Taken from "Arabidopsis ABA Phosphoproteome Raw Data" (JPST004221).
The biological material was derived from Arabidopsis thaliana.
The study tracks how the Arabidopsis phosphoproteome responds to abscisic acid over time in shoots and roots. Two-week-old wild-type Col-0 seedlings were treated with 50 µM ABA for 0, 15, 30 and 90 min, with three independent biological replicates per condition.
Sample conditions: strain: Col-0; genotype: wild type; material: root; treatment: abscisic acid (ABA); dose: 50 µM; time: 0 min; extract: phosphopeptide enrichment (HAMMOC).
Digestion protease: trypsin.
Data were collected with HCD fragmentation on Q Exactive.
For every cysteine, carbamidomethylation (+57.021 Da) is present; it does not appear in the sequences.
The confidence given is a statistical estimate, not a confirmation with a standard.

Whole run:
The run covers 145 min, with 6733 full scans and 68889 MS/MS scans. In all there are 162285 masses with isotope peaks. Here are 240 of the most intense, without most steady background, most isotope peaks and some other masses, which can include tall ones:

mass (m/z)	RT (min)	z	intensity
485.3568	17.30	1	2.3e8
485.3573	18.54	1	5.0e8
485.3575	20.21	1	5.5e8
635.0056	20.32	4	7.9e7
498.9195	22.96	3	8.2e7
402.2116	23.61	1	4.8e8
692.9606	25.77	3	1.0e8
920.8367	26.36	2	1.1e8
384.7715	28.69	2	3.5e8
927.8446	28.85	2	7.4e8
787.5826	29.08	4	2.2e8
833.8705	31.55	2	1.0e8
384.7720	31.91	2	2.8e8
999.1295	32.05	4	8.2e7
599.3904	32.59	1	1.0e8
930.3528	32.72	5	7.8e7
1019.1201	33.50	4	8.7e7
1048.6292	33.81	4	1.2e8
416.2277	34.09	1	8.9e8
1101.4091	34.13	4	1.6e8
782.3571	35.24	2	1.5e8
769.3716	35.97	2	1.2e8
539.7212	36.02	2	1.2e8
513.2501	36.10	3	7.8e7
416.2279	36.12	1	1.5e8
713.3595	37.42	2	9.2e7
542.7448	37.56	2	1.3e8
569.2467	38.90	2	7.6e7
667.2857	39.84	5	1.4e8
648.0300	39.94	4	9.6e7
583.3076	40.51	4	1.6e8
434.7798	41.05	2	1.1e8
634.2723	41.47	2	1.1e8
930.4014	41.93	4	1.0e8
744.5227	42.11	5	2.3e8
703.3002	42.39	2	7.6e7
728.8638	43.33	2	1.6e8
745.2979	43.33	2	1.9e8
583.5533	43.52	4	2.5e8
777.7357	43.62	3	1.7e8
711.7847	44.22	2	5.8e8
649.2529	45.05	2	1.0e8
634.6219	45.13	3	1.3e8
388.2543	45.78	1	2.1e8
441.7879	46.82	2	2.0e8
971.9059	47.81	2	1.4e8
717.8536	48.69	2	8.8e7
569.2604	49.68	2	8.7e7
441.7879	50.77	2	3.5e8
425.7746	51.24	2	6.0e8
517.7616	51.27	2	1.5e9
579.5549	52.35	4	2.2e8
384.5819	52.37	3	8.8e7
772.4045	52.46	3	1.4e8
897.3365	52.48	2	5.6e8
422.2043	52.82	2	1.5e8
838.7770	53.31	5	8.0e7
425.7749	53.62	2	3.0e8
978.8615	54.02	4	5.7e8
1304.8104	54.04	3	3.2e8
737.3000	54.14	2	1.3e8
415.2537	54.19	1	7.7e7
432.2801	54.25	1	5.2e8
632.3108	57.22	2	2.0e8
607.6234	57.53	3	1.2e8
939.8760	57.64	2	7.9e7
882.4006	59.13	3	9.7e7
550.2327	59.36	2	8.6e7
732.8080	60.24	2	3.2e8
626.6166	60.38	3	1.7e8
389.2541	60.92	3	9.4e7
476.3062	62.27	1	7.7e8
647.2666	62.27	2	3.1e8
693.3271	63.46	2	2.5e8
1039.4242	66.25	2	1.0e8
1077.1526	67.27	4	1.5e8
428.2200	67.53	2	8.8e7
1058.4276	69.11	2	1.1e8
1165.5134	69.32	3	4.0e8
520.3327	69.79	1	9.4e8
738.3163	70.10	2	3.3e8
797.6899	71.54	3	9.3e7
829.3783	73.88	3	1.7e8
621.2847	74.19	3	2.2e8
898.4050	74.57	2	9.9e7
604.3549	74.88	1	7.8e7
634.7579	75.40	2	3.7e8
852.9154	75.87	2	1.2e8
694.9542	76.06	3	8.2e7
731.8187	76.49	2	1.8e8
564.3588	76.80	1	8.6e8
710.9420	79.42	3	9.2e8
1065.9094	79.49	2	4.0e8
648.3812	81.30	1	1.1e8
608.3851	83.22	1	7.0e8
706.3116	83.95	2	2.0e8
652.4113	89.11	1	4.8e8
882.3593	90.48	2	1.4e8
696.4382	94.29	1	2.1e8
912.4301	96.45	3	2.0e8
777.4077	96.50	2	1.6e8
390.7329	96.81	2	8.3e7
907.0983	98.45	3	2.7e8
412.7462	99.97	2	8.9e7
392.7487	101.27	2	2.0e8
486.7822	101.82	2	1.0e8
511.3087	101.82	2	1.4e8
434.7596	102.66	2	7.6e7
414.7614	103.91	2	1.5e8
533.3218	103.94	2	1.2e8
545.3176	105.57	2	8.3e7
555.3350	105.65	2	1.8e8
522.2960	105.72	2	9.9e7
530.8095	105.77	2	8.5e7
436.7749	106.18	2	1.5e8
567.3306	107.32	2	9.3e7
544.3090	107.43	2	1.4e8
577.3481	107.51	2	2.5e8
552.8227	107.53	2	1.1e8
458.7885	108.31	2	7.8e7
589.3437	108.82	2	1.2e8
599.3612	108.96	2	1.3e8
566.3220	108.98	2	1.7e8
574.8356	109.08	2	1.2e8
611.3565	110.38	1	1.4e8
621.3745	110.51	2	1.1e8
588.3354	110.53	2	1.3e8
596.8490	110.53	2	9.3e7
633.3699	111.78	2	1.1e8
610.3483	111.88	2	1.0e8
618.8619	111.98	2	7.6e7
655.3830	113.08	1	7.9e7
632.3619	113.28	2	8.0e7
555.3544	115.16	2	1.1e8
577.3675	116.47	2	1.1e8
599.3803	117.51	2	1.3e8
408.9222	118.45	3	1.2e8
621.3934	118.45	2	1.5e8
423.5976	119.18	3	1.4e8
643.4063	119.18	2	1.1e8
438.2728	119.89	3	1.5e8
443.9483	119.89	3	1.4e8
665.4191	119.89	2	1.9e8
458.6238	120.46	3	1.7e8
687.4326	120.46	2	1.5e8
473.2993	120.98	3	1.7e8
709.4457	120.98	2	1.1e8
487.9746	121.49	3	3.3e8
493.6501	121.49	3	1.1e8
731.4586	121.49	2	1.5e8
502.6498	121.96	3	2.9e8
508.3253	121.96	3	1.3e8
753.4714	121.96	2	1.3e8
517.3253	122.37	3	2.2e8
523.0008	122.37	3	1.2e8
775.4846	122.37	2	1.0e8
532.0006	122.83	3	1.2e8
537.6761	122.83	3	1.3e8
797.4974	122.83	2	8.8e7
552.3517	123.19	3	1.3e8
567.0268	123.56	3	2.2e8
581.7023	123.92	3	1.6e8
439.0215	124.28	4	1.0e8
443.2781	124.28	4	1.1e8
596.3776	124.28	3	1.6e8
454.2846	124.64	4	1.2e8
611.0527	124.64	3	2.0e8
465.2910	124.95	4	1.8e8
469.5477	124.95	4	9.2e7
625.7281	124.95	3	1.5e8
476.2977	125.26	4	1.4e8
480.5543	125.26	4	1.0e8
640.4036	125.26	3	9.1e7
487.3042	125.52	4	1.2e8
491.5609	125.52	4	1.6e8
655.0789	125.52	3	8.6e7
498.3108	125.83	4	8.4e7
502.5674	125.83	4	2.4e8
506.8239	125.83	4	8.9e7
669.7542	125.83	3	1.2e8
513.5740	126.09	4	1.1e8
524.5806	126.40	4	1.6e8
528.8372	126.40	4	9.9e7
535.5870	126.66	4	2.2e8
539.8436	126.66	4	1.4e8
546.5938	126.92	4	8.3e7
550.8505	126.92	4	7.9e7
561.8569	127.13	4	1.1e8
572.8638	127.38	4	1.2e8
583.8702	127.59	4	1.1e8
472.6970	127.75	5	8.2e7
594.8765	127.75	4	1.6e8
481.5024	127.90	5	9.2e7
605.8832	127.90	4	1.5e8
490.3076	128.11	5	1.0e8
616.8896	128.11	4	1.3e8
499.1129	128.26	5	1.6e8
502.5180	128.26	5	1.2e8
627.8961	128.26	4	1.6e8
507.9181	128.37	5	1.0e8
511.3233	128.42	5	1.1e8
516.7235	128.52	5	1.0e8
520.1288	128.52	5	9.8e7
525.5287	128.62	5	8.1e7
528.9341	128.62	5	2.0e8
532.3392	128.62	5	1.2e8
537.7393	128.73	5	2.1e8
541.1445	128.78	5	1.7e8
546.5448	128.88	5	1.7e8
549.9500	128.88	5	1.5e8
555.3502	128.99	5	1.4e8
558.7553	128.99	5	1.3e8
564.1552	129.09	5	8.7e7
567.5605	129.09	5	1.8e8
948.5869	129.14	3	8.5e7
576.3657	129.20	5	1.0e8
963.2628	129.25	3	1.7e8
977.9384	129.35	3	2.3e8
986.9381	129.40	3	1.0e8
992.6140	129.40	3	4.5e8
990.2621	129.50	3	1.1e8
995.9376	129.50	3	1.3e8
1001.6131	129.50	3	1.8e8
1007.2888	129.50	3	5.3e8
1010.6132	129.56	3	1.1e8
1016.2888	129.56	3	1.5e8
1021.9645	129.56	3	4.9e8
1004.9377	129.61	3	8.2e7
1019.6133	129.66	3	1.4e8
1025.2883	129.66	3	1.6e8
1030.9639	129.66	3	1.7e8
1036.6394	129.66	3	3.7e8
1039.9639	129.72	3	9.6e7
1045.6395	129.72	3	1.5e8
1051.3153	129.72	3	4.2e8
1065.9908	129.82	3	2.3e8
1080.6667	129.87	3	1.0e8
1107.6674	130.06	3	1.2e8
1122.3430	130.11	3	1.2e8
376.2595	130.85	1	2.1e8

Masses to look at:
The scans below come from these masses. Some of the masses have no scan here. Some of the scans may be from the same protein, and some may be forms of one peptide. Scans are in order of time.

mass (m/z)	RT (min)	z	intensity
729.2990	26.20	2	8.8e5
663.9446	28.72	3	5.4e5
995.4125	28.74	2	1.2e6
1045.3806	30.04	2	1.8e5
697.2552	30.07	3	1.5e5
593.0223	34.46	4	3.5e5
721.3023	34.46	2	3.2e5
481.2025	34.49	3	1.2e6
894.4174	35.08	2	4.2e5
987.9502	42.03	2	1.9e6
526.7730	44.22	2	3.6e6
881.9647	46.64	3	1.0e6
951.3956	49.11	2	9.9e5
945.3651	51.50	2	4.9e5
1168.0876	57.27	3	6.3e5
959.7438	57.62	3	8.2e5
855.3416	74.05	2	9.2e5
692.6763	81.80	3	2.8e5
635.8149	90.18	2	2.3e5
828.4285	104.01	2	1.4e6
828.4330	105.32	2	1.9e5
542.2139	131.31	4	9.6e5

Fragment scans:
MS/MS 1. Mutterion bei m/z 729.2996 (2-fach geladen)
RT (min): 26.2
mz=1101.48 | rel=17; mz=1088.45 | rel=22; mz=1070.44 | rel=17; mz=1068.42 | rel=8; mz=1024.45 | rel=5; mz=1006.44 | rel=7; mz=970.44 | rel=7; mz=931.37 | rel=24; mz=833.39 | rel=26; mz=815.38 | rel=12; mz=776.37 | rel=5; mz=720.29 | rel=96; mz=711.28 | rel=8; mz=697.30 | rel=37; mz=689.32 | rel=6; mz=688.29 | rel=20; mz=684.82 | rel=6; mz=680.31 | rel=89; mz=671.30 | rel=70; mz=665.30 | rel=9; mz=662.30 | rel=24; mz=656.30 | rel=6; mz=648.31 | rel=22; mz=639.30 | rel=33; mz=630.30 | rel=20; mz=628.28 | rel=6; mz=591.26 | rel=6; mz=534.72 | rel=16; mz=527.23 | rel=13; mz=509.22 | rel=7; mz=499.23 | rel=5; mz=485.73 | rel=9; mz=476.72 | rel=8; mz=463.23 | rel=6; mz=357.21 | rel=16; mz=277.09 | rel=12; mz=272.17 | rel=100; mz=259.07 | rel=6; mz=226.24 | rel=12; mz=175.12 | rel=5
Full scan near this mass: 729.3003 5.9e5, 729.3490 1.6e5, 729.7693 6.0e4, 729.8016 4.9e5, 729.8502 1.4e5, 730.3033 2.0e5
Peak identities: y2 272.17, precursor-18^2 720.29, precursor-98^2 680.31, precursor-64^2 697.30, y8-98 833.39, y8 931.37, b10-98 1088.45, y9^2 534.72, b4 527.23, b2 277.09, y9-98^2 485.73, y6 711.28, y9 1068.42, y9-98 970.44, b4-18 509.22, y10^2 591.26, b4-64 463.23, b2-18 259.07, a4 499.23, y1 175.12, y7-98 776.37
Candidates, best first:
1. EM(ox)LHGYNASS(ph)PR - fairly high

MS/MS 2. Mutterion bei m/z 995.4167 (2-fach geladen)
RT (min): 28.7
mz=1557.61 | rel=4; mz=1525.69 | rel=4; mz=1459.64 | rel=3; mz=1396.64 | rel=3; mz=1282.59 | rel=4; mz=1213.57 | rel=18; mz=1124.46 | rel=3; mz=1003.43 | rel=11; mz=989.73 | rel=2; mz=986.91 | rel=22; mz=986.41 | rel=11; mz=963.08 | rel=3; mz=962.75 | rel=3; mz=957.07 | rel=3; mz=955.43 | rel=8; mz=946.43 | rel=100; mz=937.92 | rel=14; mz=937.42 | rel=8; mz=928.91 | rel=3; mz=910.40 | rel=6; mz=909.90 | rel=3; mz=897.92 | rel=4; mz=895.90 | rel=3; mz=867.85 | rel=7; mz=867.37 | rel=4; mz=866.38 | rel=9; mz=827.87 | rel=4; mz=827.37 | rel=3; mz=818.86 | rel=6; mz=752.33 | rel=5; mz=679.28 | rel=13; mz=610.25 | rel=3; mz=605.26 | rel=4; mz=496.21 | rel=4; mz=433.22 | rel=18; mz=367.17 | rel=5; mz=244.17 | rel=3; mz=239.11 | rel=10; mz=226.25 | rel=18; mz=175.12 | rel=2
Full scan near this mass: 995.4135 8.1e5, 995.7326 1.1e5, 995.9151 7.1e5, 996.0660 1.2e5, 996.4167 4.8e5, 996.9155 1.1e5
Peak identities: precursor-98^2 946.43, precursor-17^2 986.91, y4 433.22, y11 1213.57, b6-98 679.28, y9 1003.43, precursor-18^2 986.41, b2 239.11, y8 866.38, y15-17^2 867.85, b3 367.17, y7 752.33, y6 605.26, b13 1557.61, y12-98 1282.59, y14-98 1525.69, y15-98^2 13C 827.87, b4 496.21, y13-98 1396.64, b5 610.25, y16-98^2 895.90, b13-98 1459.64, y15-98^2 827.37, b9 1124.46, y1 175.12
Candidates, best first:
1. THQENS(ph)PIHNFGDGNSR - high

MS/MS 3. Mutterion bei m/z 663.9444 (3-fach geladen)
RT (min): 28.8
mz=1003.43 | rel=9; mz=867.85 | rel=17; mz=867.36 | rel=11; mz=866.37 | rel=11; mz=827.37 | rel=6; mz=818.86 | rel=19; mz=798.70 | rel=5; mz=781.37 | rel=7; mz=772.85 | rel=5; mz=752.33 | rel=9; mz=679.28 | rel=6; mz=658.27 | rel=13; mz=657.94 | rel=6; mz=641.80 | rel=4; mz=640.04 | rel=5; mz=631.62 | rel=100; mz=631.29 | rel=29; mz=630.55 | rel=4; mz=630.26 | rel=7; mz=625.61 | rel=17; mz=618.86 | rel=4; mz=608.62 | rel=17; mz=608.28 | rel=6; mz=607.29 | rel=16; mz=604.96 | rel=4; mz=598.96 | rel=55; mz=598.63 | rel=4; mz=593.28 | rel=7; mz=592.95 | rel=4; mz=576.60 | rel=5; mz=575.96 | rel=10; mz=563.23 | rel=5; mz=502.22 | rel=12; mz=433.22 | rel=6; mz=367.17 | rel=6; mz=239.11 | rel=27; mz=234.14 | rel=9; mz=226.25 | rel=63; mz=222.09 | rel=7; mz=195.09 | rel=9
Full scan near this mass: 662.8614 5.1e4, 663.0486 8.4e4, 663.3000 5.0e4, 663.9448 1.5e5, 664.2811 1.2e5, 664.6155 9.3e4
Same neutral mass as scan 2, in a different charge state and at about the same time. The peaks in common include scan 2's b2, b3, y4, y7, y8 and y9.
Peak identities: precursor-98^3 631.29, b2 239.11, y15-17^2 867.85, y11^2 607.29, precursor-17^3 658.27, y9^2 502.22, y8 866.37, y15-18^2 867.36, y7 752.33, y9 1003.43, y16^3 630.26, y4 433.22, y15-98^2 827.37, b3 367.17, precursor-18^3 657.94, b6-98 679.28, y12-98^2 641.80
Candidates, best first:
1. THQENS(ph)PIHNFGDGNSR - high

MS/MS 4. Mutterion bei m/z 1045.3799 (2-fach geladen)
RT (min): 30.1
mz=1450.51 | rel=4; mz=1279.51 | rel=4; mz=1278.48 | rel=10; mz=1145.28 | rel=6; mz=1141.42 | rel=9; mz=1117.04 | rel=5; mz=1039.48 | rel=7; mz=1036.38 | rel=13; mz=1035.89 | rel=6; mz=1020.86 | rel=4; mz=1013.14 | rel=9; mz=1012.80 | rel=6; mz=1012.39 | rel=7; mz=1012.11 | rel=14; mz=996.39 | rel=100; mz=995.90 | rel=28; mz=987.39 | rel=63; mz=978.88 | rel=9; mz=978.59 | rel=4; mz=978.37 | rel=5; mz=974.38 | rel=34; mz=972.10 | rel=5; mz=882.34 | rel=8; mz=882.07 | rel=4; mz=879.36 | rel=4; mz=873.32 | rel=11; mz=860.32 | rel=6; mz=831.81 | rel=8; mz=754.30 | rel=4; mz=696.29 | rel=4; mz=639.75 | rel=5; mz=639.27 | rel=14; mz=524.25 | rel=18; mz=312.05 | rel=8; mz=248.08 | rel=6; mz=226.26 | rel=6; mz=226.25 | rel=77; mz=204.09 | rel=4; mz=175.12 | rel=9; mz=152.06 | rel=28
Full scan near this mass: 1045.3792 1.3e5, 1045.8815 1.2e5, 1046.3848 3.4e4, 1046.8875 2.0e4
Peak identities: precursor-98^2 996.39, y4 524.25, y5 639.27, precursor-18^2 1036.38, y10 1278.48, y1 175.12, y9 1141.42, y14-98^2 831.81, y15-98^2 882.34, y8 1012.39, y10^2 639.75, y6 754.30
Candidates, best first:
1. VETS(ph)EADHEEEDDGYER - fairly high

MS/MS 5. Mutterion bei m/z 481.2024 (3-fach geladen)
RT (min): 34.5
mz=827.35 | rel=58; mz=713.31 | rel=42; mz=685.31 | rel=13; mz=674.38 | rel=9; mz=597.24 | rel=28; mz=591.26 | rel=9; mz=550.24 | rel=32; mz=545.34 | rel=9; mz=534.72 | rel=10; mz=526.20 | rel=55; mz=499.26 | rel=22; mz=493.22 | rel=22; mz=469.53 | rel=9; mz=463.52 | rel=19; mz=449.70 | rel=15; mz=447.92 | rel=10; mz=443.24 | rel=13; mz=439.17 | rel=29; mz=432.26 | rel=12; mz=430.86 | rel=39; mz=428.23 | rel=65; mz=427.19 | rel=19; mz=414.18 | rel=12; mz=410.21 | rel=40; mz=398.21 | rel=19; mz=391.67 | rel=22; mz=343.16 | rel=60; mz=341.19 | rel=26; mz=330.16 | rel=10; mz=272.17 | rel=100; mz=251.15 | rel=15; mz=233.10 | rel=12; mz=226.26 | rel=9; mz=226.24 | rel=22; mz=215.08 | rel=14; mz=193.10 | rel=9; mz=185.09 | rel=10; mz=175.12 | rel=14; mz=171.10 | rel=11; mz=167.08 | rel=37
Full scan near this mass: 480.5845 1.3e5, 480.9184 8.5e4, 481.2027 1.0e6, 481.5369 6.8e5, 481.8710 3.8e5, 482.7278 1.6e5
Against scan 1, the neutral mass is about 16.00 Da lighter. Shared peaks include that scan's y1, y2, y9^2 and y10^2.
Peak identities: y2 272.17, y4-98 428.23, b7-18 827.35, y4 526.20, b6-18 713.31, b5-18 550.24, y3 439.17, y5 597.24, y3-98 341.19, b4-18 493.22, y5-98 499.26, internal LH 251.15, b8-18^2 449.70, y1 175.12, a2 233.10, b7-18^2 414.18, y3-98^2 171.10, y9^2 534.72, y10^2 591.26
Candidates, best first:
1. EMLHGYNASS(ph)PR - high

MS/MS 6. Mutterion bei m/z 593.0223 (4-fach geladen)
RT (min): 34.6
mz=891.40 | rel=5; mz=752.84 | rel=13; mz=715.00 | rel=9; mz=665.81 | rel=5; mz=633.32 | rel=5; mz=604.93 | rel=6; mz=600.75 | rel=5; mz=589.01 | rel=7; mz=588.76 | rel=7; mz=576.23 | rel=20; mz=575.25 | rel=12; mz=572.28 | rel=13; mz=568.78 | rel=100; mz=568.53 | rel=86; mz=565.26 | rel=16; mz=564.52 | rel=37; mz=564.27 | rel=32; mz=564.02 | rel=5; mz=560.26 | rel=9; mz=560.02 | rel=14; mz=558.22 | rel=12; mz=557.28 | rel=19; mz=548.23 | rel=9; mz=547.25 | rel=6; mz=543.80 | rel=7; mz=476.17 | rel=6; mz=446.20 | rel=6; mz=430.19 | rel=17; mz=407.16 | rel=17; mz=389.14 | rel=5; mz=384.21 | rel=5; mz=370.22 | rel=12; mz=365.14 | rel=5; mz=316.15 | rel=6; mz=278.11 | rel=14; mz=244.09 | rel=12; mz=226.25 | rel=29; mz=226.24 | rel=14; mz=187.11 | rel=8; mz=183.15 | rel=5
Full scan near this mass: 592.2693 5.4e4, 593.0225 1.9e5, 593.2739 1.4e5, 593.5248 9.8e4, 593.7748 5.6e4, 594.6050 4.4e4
Peak identities: precursor-98^4 13C 568.78, precursor-98^4 568.53, b4 557.28, y13-98^2 752.84, y3-17^2 187.11, precursor-17^4 588.76, precursor-17^4 13C 589.01, y15^3 604.93, y7^2 446.20, b6^2 384.21, y5 633.32, y11-98^2 665.81, y7 891.40
Candidates, best first:
1. KYQHPISSLQS(ph)EEENEKDK - medium
2. KYQHPIS(ph)SLQSEEENEKDK - very low
3. KYQHPISS(ph)LQSEEENEKDK - very low
Localization is not certain.

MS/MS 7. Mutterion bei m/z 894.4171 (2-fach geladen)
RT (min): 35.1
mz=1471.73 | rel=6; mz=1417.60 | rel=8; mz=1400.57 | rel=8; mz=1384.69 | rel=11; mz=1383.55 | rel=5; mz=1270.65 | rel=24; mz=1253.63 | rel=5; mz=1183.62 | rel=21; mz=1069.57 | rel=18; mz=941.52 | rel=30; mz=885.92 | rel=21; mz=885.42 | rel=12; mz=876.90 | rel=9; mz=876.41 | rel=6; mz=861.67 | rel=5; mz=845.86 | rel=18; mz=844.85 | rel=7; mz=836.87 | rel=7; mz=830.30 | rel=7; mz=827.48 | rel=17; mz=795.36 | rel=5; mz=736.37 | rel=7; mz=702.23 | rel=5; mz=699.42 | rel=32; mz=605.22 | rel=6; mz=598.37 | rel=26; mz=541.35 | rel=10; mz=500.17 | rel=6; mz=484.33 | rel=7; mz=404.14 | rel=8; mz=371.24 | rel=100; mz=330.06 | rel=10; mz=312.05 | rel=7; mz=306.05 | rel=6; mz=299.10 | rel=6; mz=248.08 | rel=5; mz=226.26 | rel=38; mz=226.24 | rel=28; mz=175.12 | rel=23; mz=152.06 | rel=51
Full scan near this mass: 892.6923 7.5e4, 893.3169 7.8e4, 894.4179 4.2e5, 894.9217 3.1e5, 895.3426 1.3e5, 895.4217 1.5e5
Peak identities: y3 371.24, y7 699.42, y9 941.52, y6 598.37, y12 1270.65, y1 175.12, y11 1183.62, precursor-18^2 13C 885.92, y10 1069.57, y8 827.48, precursor-18^2 885.42, y13 1384.69, y5 541.35, b4 404.14, b14 1417.60, b14-17 1400.57, y14^2 736.37, y4 484.33, b8-17 830.30, b6 605.22, b3-18 299.10, b5-18 500.17, y14 1471.73, y12-17 1253.63, b7-17 702.23
Candidates, best first:
1. DSNSNSNQNQTGGLPVR - high

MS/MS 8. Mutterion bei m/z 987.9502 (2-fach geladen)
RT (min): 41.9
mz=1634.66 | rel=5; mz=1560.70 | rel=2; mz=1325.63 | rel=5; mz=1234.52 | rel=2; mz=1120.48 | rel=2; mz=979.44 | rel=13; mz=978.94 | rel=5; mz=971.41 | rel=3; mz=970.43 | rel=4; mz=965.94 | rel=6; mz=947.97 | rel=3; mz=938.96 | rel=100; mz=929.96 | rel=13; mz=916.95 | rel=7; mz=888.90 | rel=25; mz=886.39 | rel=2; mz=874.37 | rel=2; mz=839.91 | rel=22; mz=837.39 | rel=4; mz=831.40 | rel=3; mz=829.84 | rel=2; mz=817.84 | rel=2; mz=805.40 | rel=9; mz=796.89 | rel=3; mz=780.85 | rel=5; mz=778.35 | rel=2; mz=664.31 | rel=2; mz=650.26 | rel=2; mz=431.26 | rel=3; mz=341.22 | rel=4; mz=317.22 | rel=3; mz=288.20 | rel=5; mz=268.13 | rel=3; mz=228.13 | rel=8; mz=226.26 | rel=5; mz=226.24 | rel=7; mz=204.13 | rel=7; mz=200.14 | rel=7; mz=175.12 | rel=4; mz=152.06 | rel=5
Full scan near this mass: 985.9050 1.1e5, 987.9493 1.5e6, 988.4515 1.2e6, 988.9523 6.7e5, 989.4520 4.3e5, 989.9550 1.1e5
Peak identities: precursor-98^2 938.96, y17^2 888.90, y17-98^2 839.91, precursor-17^2 979.44, y16^2 805.40, internal NI 228.13, y2 204.13, internal NI-28 200.14, precursor-18^2 978.94, y14 1325.63, b16-98^2 780.85, b17-98^2 837.39, y3 317.22, b3-98 268.13, y4 431.26, y16-17^2 796.89, b5 650.26, b16^2 829.84, b16-98 1560.70, b17^2 886.39
Candidates, best first:
1. TPS(ph)QRPSTSSSSGGFNIGK - fairly high

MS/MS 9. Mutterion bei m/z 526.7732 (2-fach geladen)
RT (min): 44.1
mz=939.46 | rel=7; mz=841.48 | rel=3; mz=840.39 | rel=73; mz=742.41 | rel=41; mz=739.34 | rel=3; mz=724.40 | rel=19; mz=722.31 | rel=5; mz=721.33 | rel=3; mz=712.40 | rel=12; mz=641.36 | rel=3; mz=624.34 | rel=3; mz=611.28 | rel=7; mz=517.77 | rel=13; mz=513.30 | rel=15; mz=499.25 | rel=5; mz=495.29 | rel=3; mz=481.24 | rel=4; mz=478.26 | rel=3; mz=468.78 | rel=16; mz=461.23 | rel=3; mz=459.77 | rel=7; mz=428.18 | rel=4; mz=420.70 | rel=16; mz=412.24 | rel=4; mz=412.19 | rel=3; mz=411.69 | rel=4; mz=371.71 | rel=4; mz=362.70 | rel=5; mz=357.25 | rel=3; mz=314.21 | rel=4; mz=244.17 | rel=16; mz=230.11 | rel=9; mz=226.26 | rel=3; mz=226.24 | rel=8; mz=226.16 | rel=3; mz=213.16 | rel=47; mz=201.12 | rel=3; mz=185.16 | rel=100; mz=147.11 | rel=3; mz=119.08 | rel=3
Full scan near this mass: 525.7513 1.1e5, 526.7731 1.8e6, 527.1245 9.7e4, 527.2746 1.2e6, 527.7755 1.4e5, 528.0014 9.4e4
Peak identities: a2 185.16, y7 840.39, b2 213.16, y7-98 742.41, y2 244.17, y7^2 420.70, y5-98 513.30, precursor-18^2 517.77, internal TQ 230.11, y5 611.28, y8 939.46, y6-17 722.31, b3 314.21, y7-98^2 371.71, y7-18^2 411.69, y6-18 721.33, y8-98 841.48, y7-17^2 412.19, y6-98 641.36, y3 357.25, y2-18 226.16, y8-18^2 461.23, y1 147.11, internal VT 201.12, y6 739.34
Candidates, best first:
1. LVTQSS(ph)LPK - low
2. LVTQS(ph)SLPK - low
Localization is not certain.

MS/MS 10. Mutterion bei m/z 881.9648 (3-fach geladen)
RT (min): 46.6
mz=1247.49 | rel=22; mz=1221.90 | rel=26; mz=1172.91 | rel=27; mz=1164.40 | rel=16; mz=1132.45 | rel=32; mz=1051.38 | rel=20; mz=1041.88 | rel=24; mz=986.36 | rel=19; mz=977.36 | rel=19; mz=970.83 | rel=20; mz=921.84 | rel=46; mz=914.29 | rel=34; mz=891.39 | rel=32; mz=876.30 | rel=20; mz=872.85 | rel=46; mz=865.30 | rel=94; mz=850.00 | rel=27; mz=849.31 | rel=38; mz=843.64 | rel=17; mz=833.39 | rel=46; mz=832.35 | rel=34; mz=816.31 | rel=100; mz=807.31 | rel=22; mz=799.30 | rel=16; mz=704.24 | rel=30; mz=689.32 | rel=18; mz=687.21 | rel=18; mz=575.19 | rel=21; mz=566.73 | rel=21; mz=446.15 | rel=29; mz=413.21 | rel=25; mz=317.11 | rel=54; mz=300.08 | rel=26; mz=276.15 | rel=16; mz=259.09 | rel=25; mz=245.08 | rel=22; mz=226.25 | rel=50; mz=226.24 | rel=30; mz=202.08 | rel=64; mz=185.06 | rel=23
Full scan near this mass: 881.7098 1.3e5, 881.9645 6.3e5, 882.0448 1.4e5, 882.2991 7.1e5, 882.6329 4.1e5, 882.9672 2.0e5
Peak identities: y15-98^2 865.30, b2 202.08, b3 317.11, y16-98^2 921.84, precursor-98^3 849.31, y15^2 914.29, y7 891.39, y10-98 1132.45, b6 704.24, b4 446.15, y20-98^2 1172.91, y20^2 1221.90, b3-17 300.08, internal EE 259.09, y3 413.21, b2-17 185.06, y11-98 1247.49, internal DE 245.08, b5 575.19, y10-98^2 566.73, precursor-17^3 876.30, y16^2 970.83, y17-98^2 986.36, y5 689.32, b6-17 687.21, y2 276.15, b7-18 799.30
Candidates, best first:
1. SNDEEEIGS(ph)EEDGS(ph)DSDEFHEK - fairly high

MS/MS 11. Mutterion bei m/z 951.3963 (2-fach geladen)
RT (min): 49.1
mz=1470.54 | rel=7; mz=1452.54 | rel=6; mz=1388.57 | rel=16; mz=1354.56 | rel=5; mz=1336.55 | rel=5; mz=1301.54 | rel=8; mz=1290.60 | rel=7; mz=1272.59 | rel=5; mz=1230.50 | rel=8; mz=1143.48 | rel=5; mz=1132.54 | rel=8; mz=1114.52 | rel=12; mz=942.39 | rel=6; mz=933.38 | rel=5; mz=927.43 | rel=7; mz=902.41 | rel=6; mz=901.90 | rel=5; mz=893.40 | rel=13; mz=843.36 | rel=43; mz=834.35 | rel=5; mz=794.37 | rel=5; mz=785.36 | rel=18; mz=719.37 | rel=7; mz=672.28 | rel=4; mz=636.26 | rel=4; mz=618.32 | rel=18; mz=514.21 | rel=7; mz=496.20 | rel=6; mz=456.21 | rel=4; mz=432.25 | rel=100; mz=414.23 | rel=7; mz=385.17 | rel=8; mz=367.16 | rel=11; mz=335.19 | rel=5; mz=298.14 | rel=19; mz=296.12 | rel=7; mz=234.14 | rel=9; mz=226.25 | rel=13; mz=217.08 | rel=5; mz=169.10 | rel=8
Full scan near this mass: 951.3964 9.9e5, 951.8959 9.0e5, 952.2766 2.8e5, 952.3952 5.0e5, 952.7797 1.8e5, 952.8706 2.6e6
Peak identities: y4 432.25, y15^2 843.36, internal PAE 298.14, y5 618.32, y12 1388.57, b4-18 367.16, y2 234.14, internal PA 169.10, y10 1230.50, b4 385.17, y11 1301.54, y6 719.37, y12-98 1290.60, b3-18 296.12, b13 1470.54, b5 514.21, y4-18 414.23, precursor-98^2 902.41, b5-18 496.20, precursor-18^2 942.39, b2 217.08, y3 335.19, y15-98^2 794.37, y9 1143.48, y15-18^2 834.35, internal PAESA 456.21, b7 672.28
Candidates, best first:
1. ESPAESASS(ph)QETWPTSK - fairly high
2. ESPAESAS(ph)SQETWPTSK - very low
Localization is not certain.

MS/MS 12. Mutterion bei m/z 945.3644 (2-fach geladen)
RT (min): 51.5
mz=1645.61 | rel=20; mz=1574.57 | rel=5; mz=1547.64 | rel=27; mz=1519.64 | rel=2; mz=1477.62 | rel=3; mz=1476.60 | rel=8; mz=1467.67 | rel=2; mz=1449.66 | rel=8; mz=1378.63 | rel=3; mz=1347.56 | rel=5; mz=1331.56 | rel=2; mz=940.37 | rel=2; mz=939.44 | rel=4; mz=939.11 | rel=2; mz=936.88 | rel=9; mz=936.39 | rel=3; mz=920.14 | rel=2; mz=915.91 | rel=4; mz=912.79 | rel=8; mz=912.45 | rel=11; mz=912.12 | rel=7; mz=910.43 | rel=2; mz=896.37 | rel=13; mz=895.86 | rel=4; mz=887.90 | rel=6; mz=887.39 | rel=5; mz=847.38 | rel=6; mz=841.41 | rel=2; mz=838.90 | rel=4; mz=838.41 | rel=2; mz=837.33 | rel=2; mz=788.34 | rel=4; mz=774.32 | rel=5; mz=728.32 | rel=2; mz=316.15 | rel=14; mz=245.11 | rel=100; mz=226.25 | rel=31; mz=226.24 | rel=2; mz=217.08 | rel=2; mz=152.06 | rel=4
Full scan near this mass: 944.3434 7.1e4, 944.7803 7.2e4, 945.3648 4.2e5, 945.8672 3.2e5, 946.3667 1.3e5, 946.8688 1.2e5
Peak identities: y2 245.11, b14-98 1547.64, b14 1645.61, y3 316.15, precursor-98^2 896.37, b13-98 1476.60, b12-98 1347.56, b13 1574.57, b14-98^2 774.32, y14-98^2 788.34, b6 728.32, b7 841.41, b8-98 910.43, b2 217.08, y14^2 837.33
Candidates, best first:
1. SEPEERLS(ph)NGS(ph)VEAPE - fairly high

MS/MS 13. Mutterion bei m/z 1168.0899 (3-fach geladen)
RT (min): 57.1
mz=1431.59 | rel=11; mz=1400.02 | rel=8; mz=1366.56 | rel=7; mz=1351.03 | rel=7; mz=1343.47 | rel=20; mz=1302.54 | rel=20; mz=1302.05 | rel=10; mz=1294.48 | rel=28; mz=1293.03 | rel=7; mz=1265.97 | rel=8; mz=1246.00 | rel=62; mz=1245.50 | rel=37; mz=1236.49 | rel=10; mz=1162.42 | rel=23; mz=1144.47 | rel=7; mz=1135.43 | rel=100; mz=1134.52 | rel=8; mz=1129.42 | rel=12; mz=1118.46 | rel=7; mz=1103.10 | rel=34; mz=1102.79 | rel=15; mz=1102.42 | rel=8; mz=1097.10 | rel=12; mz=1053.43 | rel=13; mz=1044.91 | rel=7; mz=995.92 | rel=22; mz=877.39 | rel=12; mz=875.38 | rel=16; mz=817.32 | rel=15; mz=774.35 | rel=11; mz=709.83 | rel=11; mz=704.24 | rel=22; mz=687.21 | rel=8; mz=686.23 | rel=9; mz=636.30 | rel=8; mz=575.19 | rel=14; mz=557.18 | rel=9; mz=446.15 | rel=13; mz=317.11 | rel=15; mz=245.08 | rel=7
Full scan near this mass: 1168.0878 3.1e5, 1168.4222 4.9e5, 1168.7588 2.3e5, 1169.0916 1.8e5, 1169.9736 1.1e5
Relative to scan 10, the neutral mass is about 858.38 Da heavier. Shared peaks include that scan's b3, b4, b5 and b6. Shifted by that mass, divided by the ion's charge: scan 10's y2 to 1134.52 (y9 here), y15^2 to 1343.47 (y22^2 here), y16^2 to 1400.02 (y23^2 here).
Peak identities: precursor-98^3 1135.43, y22-98^2 1294.48, precursor-17^3 1162.42, b6 704.24, y17-98^2 995.92, y22^2 1343.47, y14^2 875.38, b7 817.32, b3 317.11, b5 575.19, b4 446.15, y18-98^2 1053.43, y7 877.39, y12^2 774.35, y11^2 709.83, b6-18 686.23, b5-18 557.18, y18^2 1102.42, y23^2 1400.02, y9 1134.52, y10^2 636.30, b6-17 687.21, y21-98^2 1265.97, y23-98^2 1351.03, y17^2 1044.91, internal DE 245.08
Candidates, best first:
1. SNDEEEIGS(ph)EEDGS(ph)DSDEFHEKSEEEIDR - fairly high

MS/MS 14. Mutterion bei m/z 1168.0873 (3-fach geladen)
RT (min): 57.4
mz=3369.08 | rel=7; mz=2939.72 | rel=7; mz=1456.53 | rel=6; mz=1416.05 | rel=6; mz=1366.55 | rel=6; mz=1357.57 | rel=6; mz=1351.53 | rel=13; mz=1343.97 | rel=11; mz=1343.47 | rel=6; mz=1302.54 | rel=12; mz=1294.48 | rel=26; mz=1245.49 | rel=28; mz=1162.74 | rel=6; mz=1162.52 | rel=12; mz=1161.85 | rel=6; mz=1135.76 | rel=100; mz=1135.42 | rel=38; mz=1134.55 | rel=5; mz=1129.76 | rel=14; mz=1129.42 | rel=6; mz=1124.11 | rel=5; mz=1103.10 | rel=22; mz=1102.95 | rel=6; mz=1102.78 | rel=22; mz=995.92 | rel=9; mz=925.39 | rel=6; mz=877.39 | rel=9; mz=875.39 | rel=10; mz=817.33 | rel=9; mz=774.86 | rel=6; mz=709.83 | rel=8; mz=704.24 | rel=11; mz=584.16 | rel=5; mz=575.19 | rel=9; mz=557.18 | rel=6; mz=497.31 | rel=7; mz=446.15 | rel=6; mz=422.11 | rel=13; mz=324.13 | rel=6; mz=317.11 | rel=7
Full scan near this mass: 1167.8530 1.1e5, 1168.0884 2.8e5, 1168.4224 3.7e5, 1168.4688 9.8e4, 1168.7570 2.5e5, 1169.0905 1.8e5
The same precursor as scan 13 and at about the same time. Shared peaks include scan 13's b4, b5, b6, b7, y7, y11^2, y14^2 and y22^2.
Peak identities: precursor-98^3 13C 1135.76, precursor-98^3 1135.42, y22-98^2 1294.48, y22^2 13C 1343.97, b6 704.24, y14^2 875.39, y17-98^2 995.92, y7 877.39, b5 575.19, b7 817.33, y11^2 709.83, b3 317.11, y22^2 1343.47, b5-18 557.18, b4 446.15
Candidates, best first:
1. SNDEEEIGS(ph)EEDGS(ph)DSDEFHEKSEEEIDR - fairly high
2. SNDEEEIGS(ph)EEDGSDS(ph)DEFHEKSEEEIDR - very low
Localization is not certain.

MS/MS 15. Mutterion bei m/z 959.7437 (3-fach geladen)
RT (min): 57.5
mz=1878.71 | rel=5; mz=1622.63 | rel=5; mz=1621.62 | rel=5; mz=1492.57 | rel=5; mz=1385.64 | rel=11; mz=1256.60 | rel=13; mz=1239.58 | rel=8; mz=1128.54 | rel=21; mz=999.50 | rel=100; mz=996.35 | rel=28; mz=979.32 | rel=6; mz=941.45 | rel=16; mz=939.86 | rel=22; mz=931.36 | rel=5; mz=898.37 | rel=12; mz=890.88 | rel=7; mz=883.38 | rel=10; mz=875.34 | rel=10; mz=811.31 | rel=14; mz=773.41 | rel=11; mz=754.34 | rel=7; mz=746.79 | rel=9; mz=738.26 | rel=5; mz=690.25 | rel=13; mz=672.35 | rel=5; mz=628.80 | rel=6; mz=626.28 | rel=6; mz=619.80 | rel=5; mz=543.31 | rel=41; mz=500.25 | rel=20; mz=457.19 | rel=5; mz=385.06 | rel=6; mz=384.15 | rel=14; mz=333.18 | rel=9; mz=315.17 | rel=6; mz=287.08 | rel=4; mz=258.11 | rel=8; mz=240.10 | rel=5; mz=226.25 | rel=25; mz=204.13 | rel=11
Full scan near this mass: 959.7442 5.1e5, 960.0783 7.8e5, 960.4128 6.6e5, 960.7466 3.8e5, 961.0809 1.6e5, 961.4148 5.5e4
Peak identities: y9 999.50, y5 543.31, b8 996.35, b16^2 939.86, y10 1128.54, y9^2 500.25, y17^2 941.45, internal PGND 384.15, b14^2 811.31, y11 1256.60, b12^2 690.25, b8-98 898.37, y12 1385.64, y7 773.41, y2 204.13, b15^2 875.34, y3 333.18, b13^2 746.79, y11-17 1239.58, internal EQ 258.11, b16-98^2 890.88, internal PGNDLE 626.28, b8-17 979.32, y3-18 315.17, b3 385.06, y11^2 628.80, b16-17^2 931.36, b16 1878.71, y6 672.35, b14 13C 1622.63, internal EPET 457.19, b6 738.26, y11-18^2 619.80, b14 1621.62, internal EQ-18 240.10, b13 1492.57, b3-98 287.08
Candidates, best first:
1. CGS(ph)PQKEEPGNDLEQEPETEPIEGK - high

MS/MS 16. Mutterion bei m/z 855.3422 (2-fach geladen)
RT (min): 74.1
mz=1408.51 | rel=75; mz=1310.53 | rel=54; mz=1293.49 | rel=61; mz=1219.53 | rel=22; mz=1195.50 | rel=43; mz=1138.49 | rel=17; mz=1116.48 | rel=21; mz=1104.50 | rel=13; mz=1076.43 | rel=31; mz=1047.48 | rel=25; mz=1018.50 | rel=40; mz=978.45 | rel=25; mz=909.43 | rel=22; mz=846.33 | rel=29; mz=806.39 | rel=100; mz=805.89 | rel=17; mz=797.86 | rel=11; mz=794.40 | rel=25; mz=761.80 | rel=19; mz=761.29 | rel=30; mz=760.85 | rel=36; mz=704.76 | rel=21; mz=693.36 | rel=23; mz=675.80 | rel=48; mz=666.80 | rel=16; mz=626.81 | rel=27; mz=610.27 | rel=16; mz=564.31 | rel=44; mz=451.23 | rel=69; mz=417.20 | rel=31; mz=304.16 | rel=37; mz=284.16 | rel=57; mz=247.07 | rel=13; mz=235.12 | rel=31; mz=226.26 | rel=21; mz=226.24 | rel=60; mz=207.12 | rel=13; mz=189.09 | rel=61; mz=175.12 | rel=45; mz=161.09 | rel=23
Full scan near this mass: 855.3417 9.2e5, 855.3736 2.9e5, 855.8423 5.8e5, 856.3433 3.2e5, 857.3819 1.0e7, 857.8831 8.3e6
Peak identities: y11 1408.51, y3 451.23, y10 1293.49, b2 189.09, b3-18 284.16, y11-98 1310.53, y1 175.12, y4 564.31, y10-98 1195.50, y2 304.16, y8 1076.43, b4 417.20, precursor-18^2 846.33, y8-98 978.45, y6 794.40, y5 693.36, a2 161.09, y7 909.43, y11^2 704.76, y9-98 1138.49
Candidates, best first:
1. STIDGCS(ph)DTELFER - high

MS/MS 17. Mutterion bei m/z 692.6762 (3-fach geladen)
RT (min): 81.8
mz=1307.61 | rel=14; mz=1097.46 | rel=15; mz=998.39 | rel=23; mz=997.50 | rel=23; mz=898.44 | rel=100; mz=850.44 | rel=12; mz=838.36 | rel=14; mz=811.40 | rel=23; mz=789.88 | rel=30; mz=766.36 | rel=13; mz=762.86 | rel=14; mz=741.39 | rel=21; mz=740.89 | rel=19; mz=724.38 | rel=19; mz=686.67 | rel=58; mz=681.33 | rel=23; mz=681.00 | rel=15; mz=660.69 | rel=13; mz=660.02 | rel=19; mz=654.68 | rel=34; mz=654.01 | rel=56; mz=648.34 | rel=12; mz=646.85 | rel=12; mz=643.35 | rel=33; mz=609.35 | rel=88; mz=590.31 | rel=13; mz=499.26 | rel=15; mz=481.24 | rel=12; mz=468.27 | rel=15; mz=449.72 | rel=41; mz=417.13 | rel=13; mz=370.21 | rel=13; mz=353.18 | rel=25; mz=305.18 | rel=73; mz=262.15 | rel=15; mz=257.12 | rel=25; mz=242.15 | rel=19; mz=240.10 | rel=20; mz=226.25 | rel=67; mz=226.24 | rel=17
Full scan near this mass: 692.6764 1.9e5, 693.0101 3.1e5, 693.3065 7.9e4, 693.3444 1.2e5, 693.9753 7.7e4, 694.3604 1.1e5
Peak identities: y8 898.44, y5 609.35, y5^2 305.18, precursor-18^3 686.67, y8^2 449.72, y14^2 789.88, b3-17 353.18, b2 257.12, y9 997.50, y7 811.40, y14-98^2 13C 741.39, b2-17 240.10, y14-98^2 740.89, internal QL 242.15, y6 724.38, precursor-98^3 660.02, y9^2 499.26, y2 262.15, b3 370.21, y11-98^2 590.31, y12-98^2 646.85, b4-17 481.24
Candidates, best first:
1. QQLQTSLS(ph)LVSSDPHLSR - high

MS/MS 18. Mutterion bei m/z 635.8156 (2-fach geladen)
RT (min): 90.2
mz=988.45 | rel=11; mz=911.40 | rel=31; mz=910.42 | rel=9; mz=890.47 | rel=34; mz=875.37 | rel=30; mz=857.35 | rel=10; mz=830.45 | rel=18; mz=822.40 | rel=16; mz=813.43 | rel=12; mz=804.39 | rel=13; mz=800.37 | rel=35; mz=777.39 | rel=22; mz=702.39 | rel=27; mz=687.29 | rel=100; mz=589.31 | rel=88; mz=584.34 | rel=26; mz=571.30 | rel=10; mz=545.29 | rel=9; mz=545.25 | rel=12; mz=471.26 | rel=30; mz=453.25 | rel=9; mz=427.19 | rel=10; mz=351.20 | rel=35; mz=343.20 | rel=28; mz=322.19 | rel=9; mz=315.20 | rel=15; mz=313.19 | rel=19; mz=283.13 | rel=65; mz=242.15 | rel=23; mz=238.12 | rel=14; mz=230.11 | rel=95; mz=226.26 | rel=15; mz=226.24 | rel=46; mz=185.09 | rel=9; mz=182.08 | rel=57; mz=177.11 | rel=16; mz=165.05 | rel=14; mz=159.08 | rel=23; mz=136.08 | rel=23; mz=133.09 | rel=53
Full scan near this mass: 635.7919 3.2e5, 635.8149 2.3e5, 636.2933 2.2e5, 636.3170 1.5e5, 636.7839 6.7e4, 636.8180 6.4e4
Peak identities: y5 687.29, b3 230.11, y5-98 589.31, y6 800.37, y7-17 911.40, b5 471.26, b4 343.20, y6-98 702.39, b6 584.34, b2 159.08, internal LQ 242.15, internal ALQ 313.19, y7-98 830.45, a4 315.20, y2 322.19, b5-18 453.25, y7-18 910.42
Candidates, best first:
1. SAALQIPTS(ph)FR - medium
2. SAALQIPT(ph)SFR - very low
Localization is not certain.

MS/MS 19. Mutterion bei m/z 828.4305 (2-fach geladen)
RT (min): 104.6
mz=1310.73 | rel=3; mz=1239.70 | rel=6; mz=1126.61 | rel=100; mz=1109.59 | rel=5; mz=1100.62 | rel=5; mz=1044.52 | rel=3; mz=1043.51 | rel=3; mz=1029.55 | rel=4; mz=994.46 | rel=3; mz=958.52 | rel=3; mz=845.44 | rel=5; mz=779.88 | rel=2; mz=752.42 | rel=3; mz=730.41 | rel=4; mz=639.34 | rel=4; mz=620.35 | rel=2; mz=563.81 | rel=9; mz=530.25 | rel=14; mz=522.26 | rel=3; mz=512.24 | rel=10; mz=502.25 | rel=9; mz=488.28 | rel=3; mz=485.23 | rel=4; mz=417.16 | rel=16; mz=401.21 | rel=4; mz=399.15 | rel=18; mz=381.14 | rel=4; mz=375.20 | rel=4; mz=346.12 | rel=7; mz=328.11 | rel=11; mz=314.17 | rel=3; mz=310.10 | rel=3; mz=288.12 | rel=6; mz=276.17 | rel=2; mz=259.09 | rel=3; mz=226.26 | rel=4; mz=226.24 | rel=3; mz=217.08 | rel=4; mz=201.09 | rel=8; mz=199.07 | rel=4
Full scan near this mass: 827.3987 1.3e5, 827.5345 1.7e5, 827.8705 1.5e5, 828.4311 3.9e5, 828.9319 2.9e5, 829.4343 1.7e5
Peak identities: y10 1126.61, b4-18 399.15, b4 417.16, b5 530.25, b3-18 328.11, b5-18 512.24, y10^2 563.81, a5 502.25, internal EA 201.09, b3 346.12, y11 1239.70, internal SEA 288.12, y7 845.44, y10-17 1109.59, internal PALDEL 639.34, b2 217.08, y3 375.20, y9 1029.55, y6 730.41, b2-18 199.07, internal SEAL 401.21, y12 1310.73, y8 958.52, y4 488.28, internal EAL 314.17, y11^2 620.35
Candidates, best first:
1. ESEALPALDELLNNK - high

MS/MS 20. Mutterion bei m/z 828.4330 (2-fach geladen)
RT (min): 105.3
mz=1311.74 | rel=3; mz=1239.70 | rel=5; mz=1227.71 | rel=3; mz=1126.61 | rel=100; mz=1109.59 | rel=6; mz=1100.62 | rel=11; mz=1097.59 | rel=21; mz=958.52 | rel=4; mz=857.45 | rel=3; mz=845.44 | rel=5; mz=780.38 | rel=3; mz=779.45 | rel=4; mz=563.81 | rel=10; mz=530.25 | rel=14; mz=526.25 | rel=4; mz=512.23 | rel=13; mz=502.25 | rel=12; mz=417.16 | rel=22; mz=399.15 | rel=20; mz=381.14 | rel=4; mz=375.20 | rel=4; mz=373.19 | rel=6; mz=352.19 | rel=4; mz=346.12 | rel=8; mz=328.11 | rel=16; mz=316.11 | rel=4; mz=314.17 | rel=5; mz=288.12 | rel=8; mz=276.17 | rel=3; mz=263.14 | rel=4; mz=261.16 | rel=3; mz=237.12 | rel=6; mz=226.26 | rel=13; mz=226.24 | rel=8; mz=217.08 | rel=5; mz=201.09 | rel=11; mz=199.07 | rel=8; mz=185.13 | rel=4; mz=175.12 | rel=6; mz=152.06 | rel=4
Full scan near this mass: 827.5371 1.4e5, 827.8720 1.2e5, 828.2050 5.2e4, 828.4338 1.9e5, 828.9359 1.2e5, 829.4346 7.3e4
Same precursor as scan 19. The peaks in common include scan 19's b4, b5, y3, y7, y8, y10, y10^2 and y11.
Peak identities: y10 1126.61, b4 417.16, b4-18 399.15, b3-18 328.11, b5 530.25, b5-18 512.23, a5 502.25, internal EA 201.09, y10^2 563.81, internal SEA 288.12, b3 346.12, b2-18 199.07, y10-17 1109.59, y11 1239.70, y7 845.44, internal EAL 314.17, b2 217.08, internal AL 185.13, y3 375.20, internal PALDE 526.25, y8 958.52, y2 261.16
Candidates, best first:
1. ESEALPALDELLNNK - high

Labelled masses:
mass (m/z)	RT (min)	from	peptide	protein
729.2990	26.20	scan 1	EM(ox)LHGYNASS(ph)PR	Zinc finger PHD-type domain-containing protein (A0A5S9XA63)
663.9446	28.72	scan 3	THQENS(ph)PIHNFGDGNSR	MDN1
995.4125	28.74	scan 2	THQENS(ph)PIHNFGDGNSR	MDN1
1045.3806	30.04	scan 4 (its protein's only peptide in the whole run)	VETS(ph)EADHEEEDDGYER	MAX2 (rests on one peptide)
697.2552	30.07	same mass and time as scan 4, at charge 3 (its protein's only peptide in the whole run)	VETS(ph)EADHEEEDDGYER	MAX2 (rests on one peptide)
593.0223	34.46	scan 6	KYQHPISSLQS(ph)EEENEKDK (site uncertain)	F1L3.1 (Q9LNS2)
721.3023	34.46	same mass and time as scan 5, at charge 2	EMLHGYNASS(ph)PR	Zinc finger PHD-type domain-containing protein (A0A5S9XA63)
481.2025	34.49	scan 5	EMLHGYNASS(ph)PR	Zinc finger PHD-type domain-containing protein (A0A5S9XA63)
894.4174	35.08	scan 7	DSNSNSNQNQTGGLPVR	RING-type E3 ubiquitin transferase (A0A7G2EW26)
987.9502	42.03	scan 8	TPS(ph)QRPSTSSSSGGFNIGK	Ankyrin repeat family protein (Q8GXW8)
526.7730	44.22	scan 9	LVTQSS(ph)LPK (site uncertain)	F1L3.1 (Q9LNS2)
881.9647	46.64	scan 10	SNDEEEIGS(ph)EEDGS(ph)DSDEFHEK	PCN
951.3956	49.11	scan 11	ESPAESASS(ph)QETWPTSK (site uncertain)	Zinc finger PHD-type domain-containing protein (A0A5S9XA63)
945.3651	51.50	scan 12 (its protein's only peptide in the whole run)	SEPEERLS(ph)NGS(ph)VEAPE	hypothetical protein (A0A7G2F062) (rests on one peptide)
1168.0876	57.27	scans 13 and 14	SNDEEEIGS(ph)EEDGS(ph)DSDEFHEKSEEEIDR	PCN
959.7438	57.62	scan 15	CGS(ph)PQKEEPGNDLEQEPETEPIEGK	MDN1
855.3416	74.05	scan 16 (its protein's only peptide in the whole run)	STIDGCS(ph)DTELFER	CPR5 (rests on one peptide)
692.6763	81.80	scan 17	QQLQTSLS(ph)LVSSDPHLSR	Zinc finger PHD-type domain-containing protein (A0A5S9XA63)
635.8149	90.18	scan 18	SAALQIPTS(ph)FR (site uncertain)	RING-type E3 ubiquitin transferase (A0A7G2EW26)
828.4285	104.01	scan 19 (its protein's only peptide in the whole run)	ESEALPALDELLNNK	At4g26220 (rests on one peptide)
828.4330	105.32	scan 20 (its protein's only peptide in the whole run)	ESEALPALDELLNNK	At4g26220 (rests on one peptide)
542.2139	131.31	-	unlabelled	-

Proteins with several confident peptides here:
- Scans 1, 5, 11 and 17: 3 peptides of Zinc finger PHD-type domain-containing protein (C24_LOCUS11947, A0A5S9XA63). These scans cover residues 874-891, 899-915 and 1396-1407 of its 1422 residues.
- Scans 2, 3 and 15: 2 peptides of Midasin (MDN1, A0A1P8AUY4). These scans cover residues 4802-4826 and 5050-5066 of its 5400 residues.
- Scans 6 and 9: 2 peptides of F1L3.1 (Q9LNS2). These scans cover residues 635-653 and 708-716 of its 1068 residues.
- Scans 7 and 18: 2 peptides of RING-type E3 ubiquitin transferase (AT9943_LOCUS14288, A0A7G2EW26). These scans cover residues 292-302 and 784-800 of its 812 residues.
- Scans 10, 13 and 14: 2 peptides of WD repeat-containing protein PCN (PCN, Q8RXU6). These scans cover residues 138-166 of its 815 residues.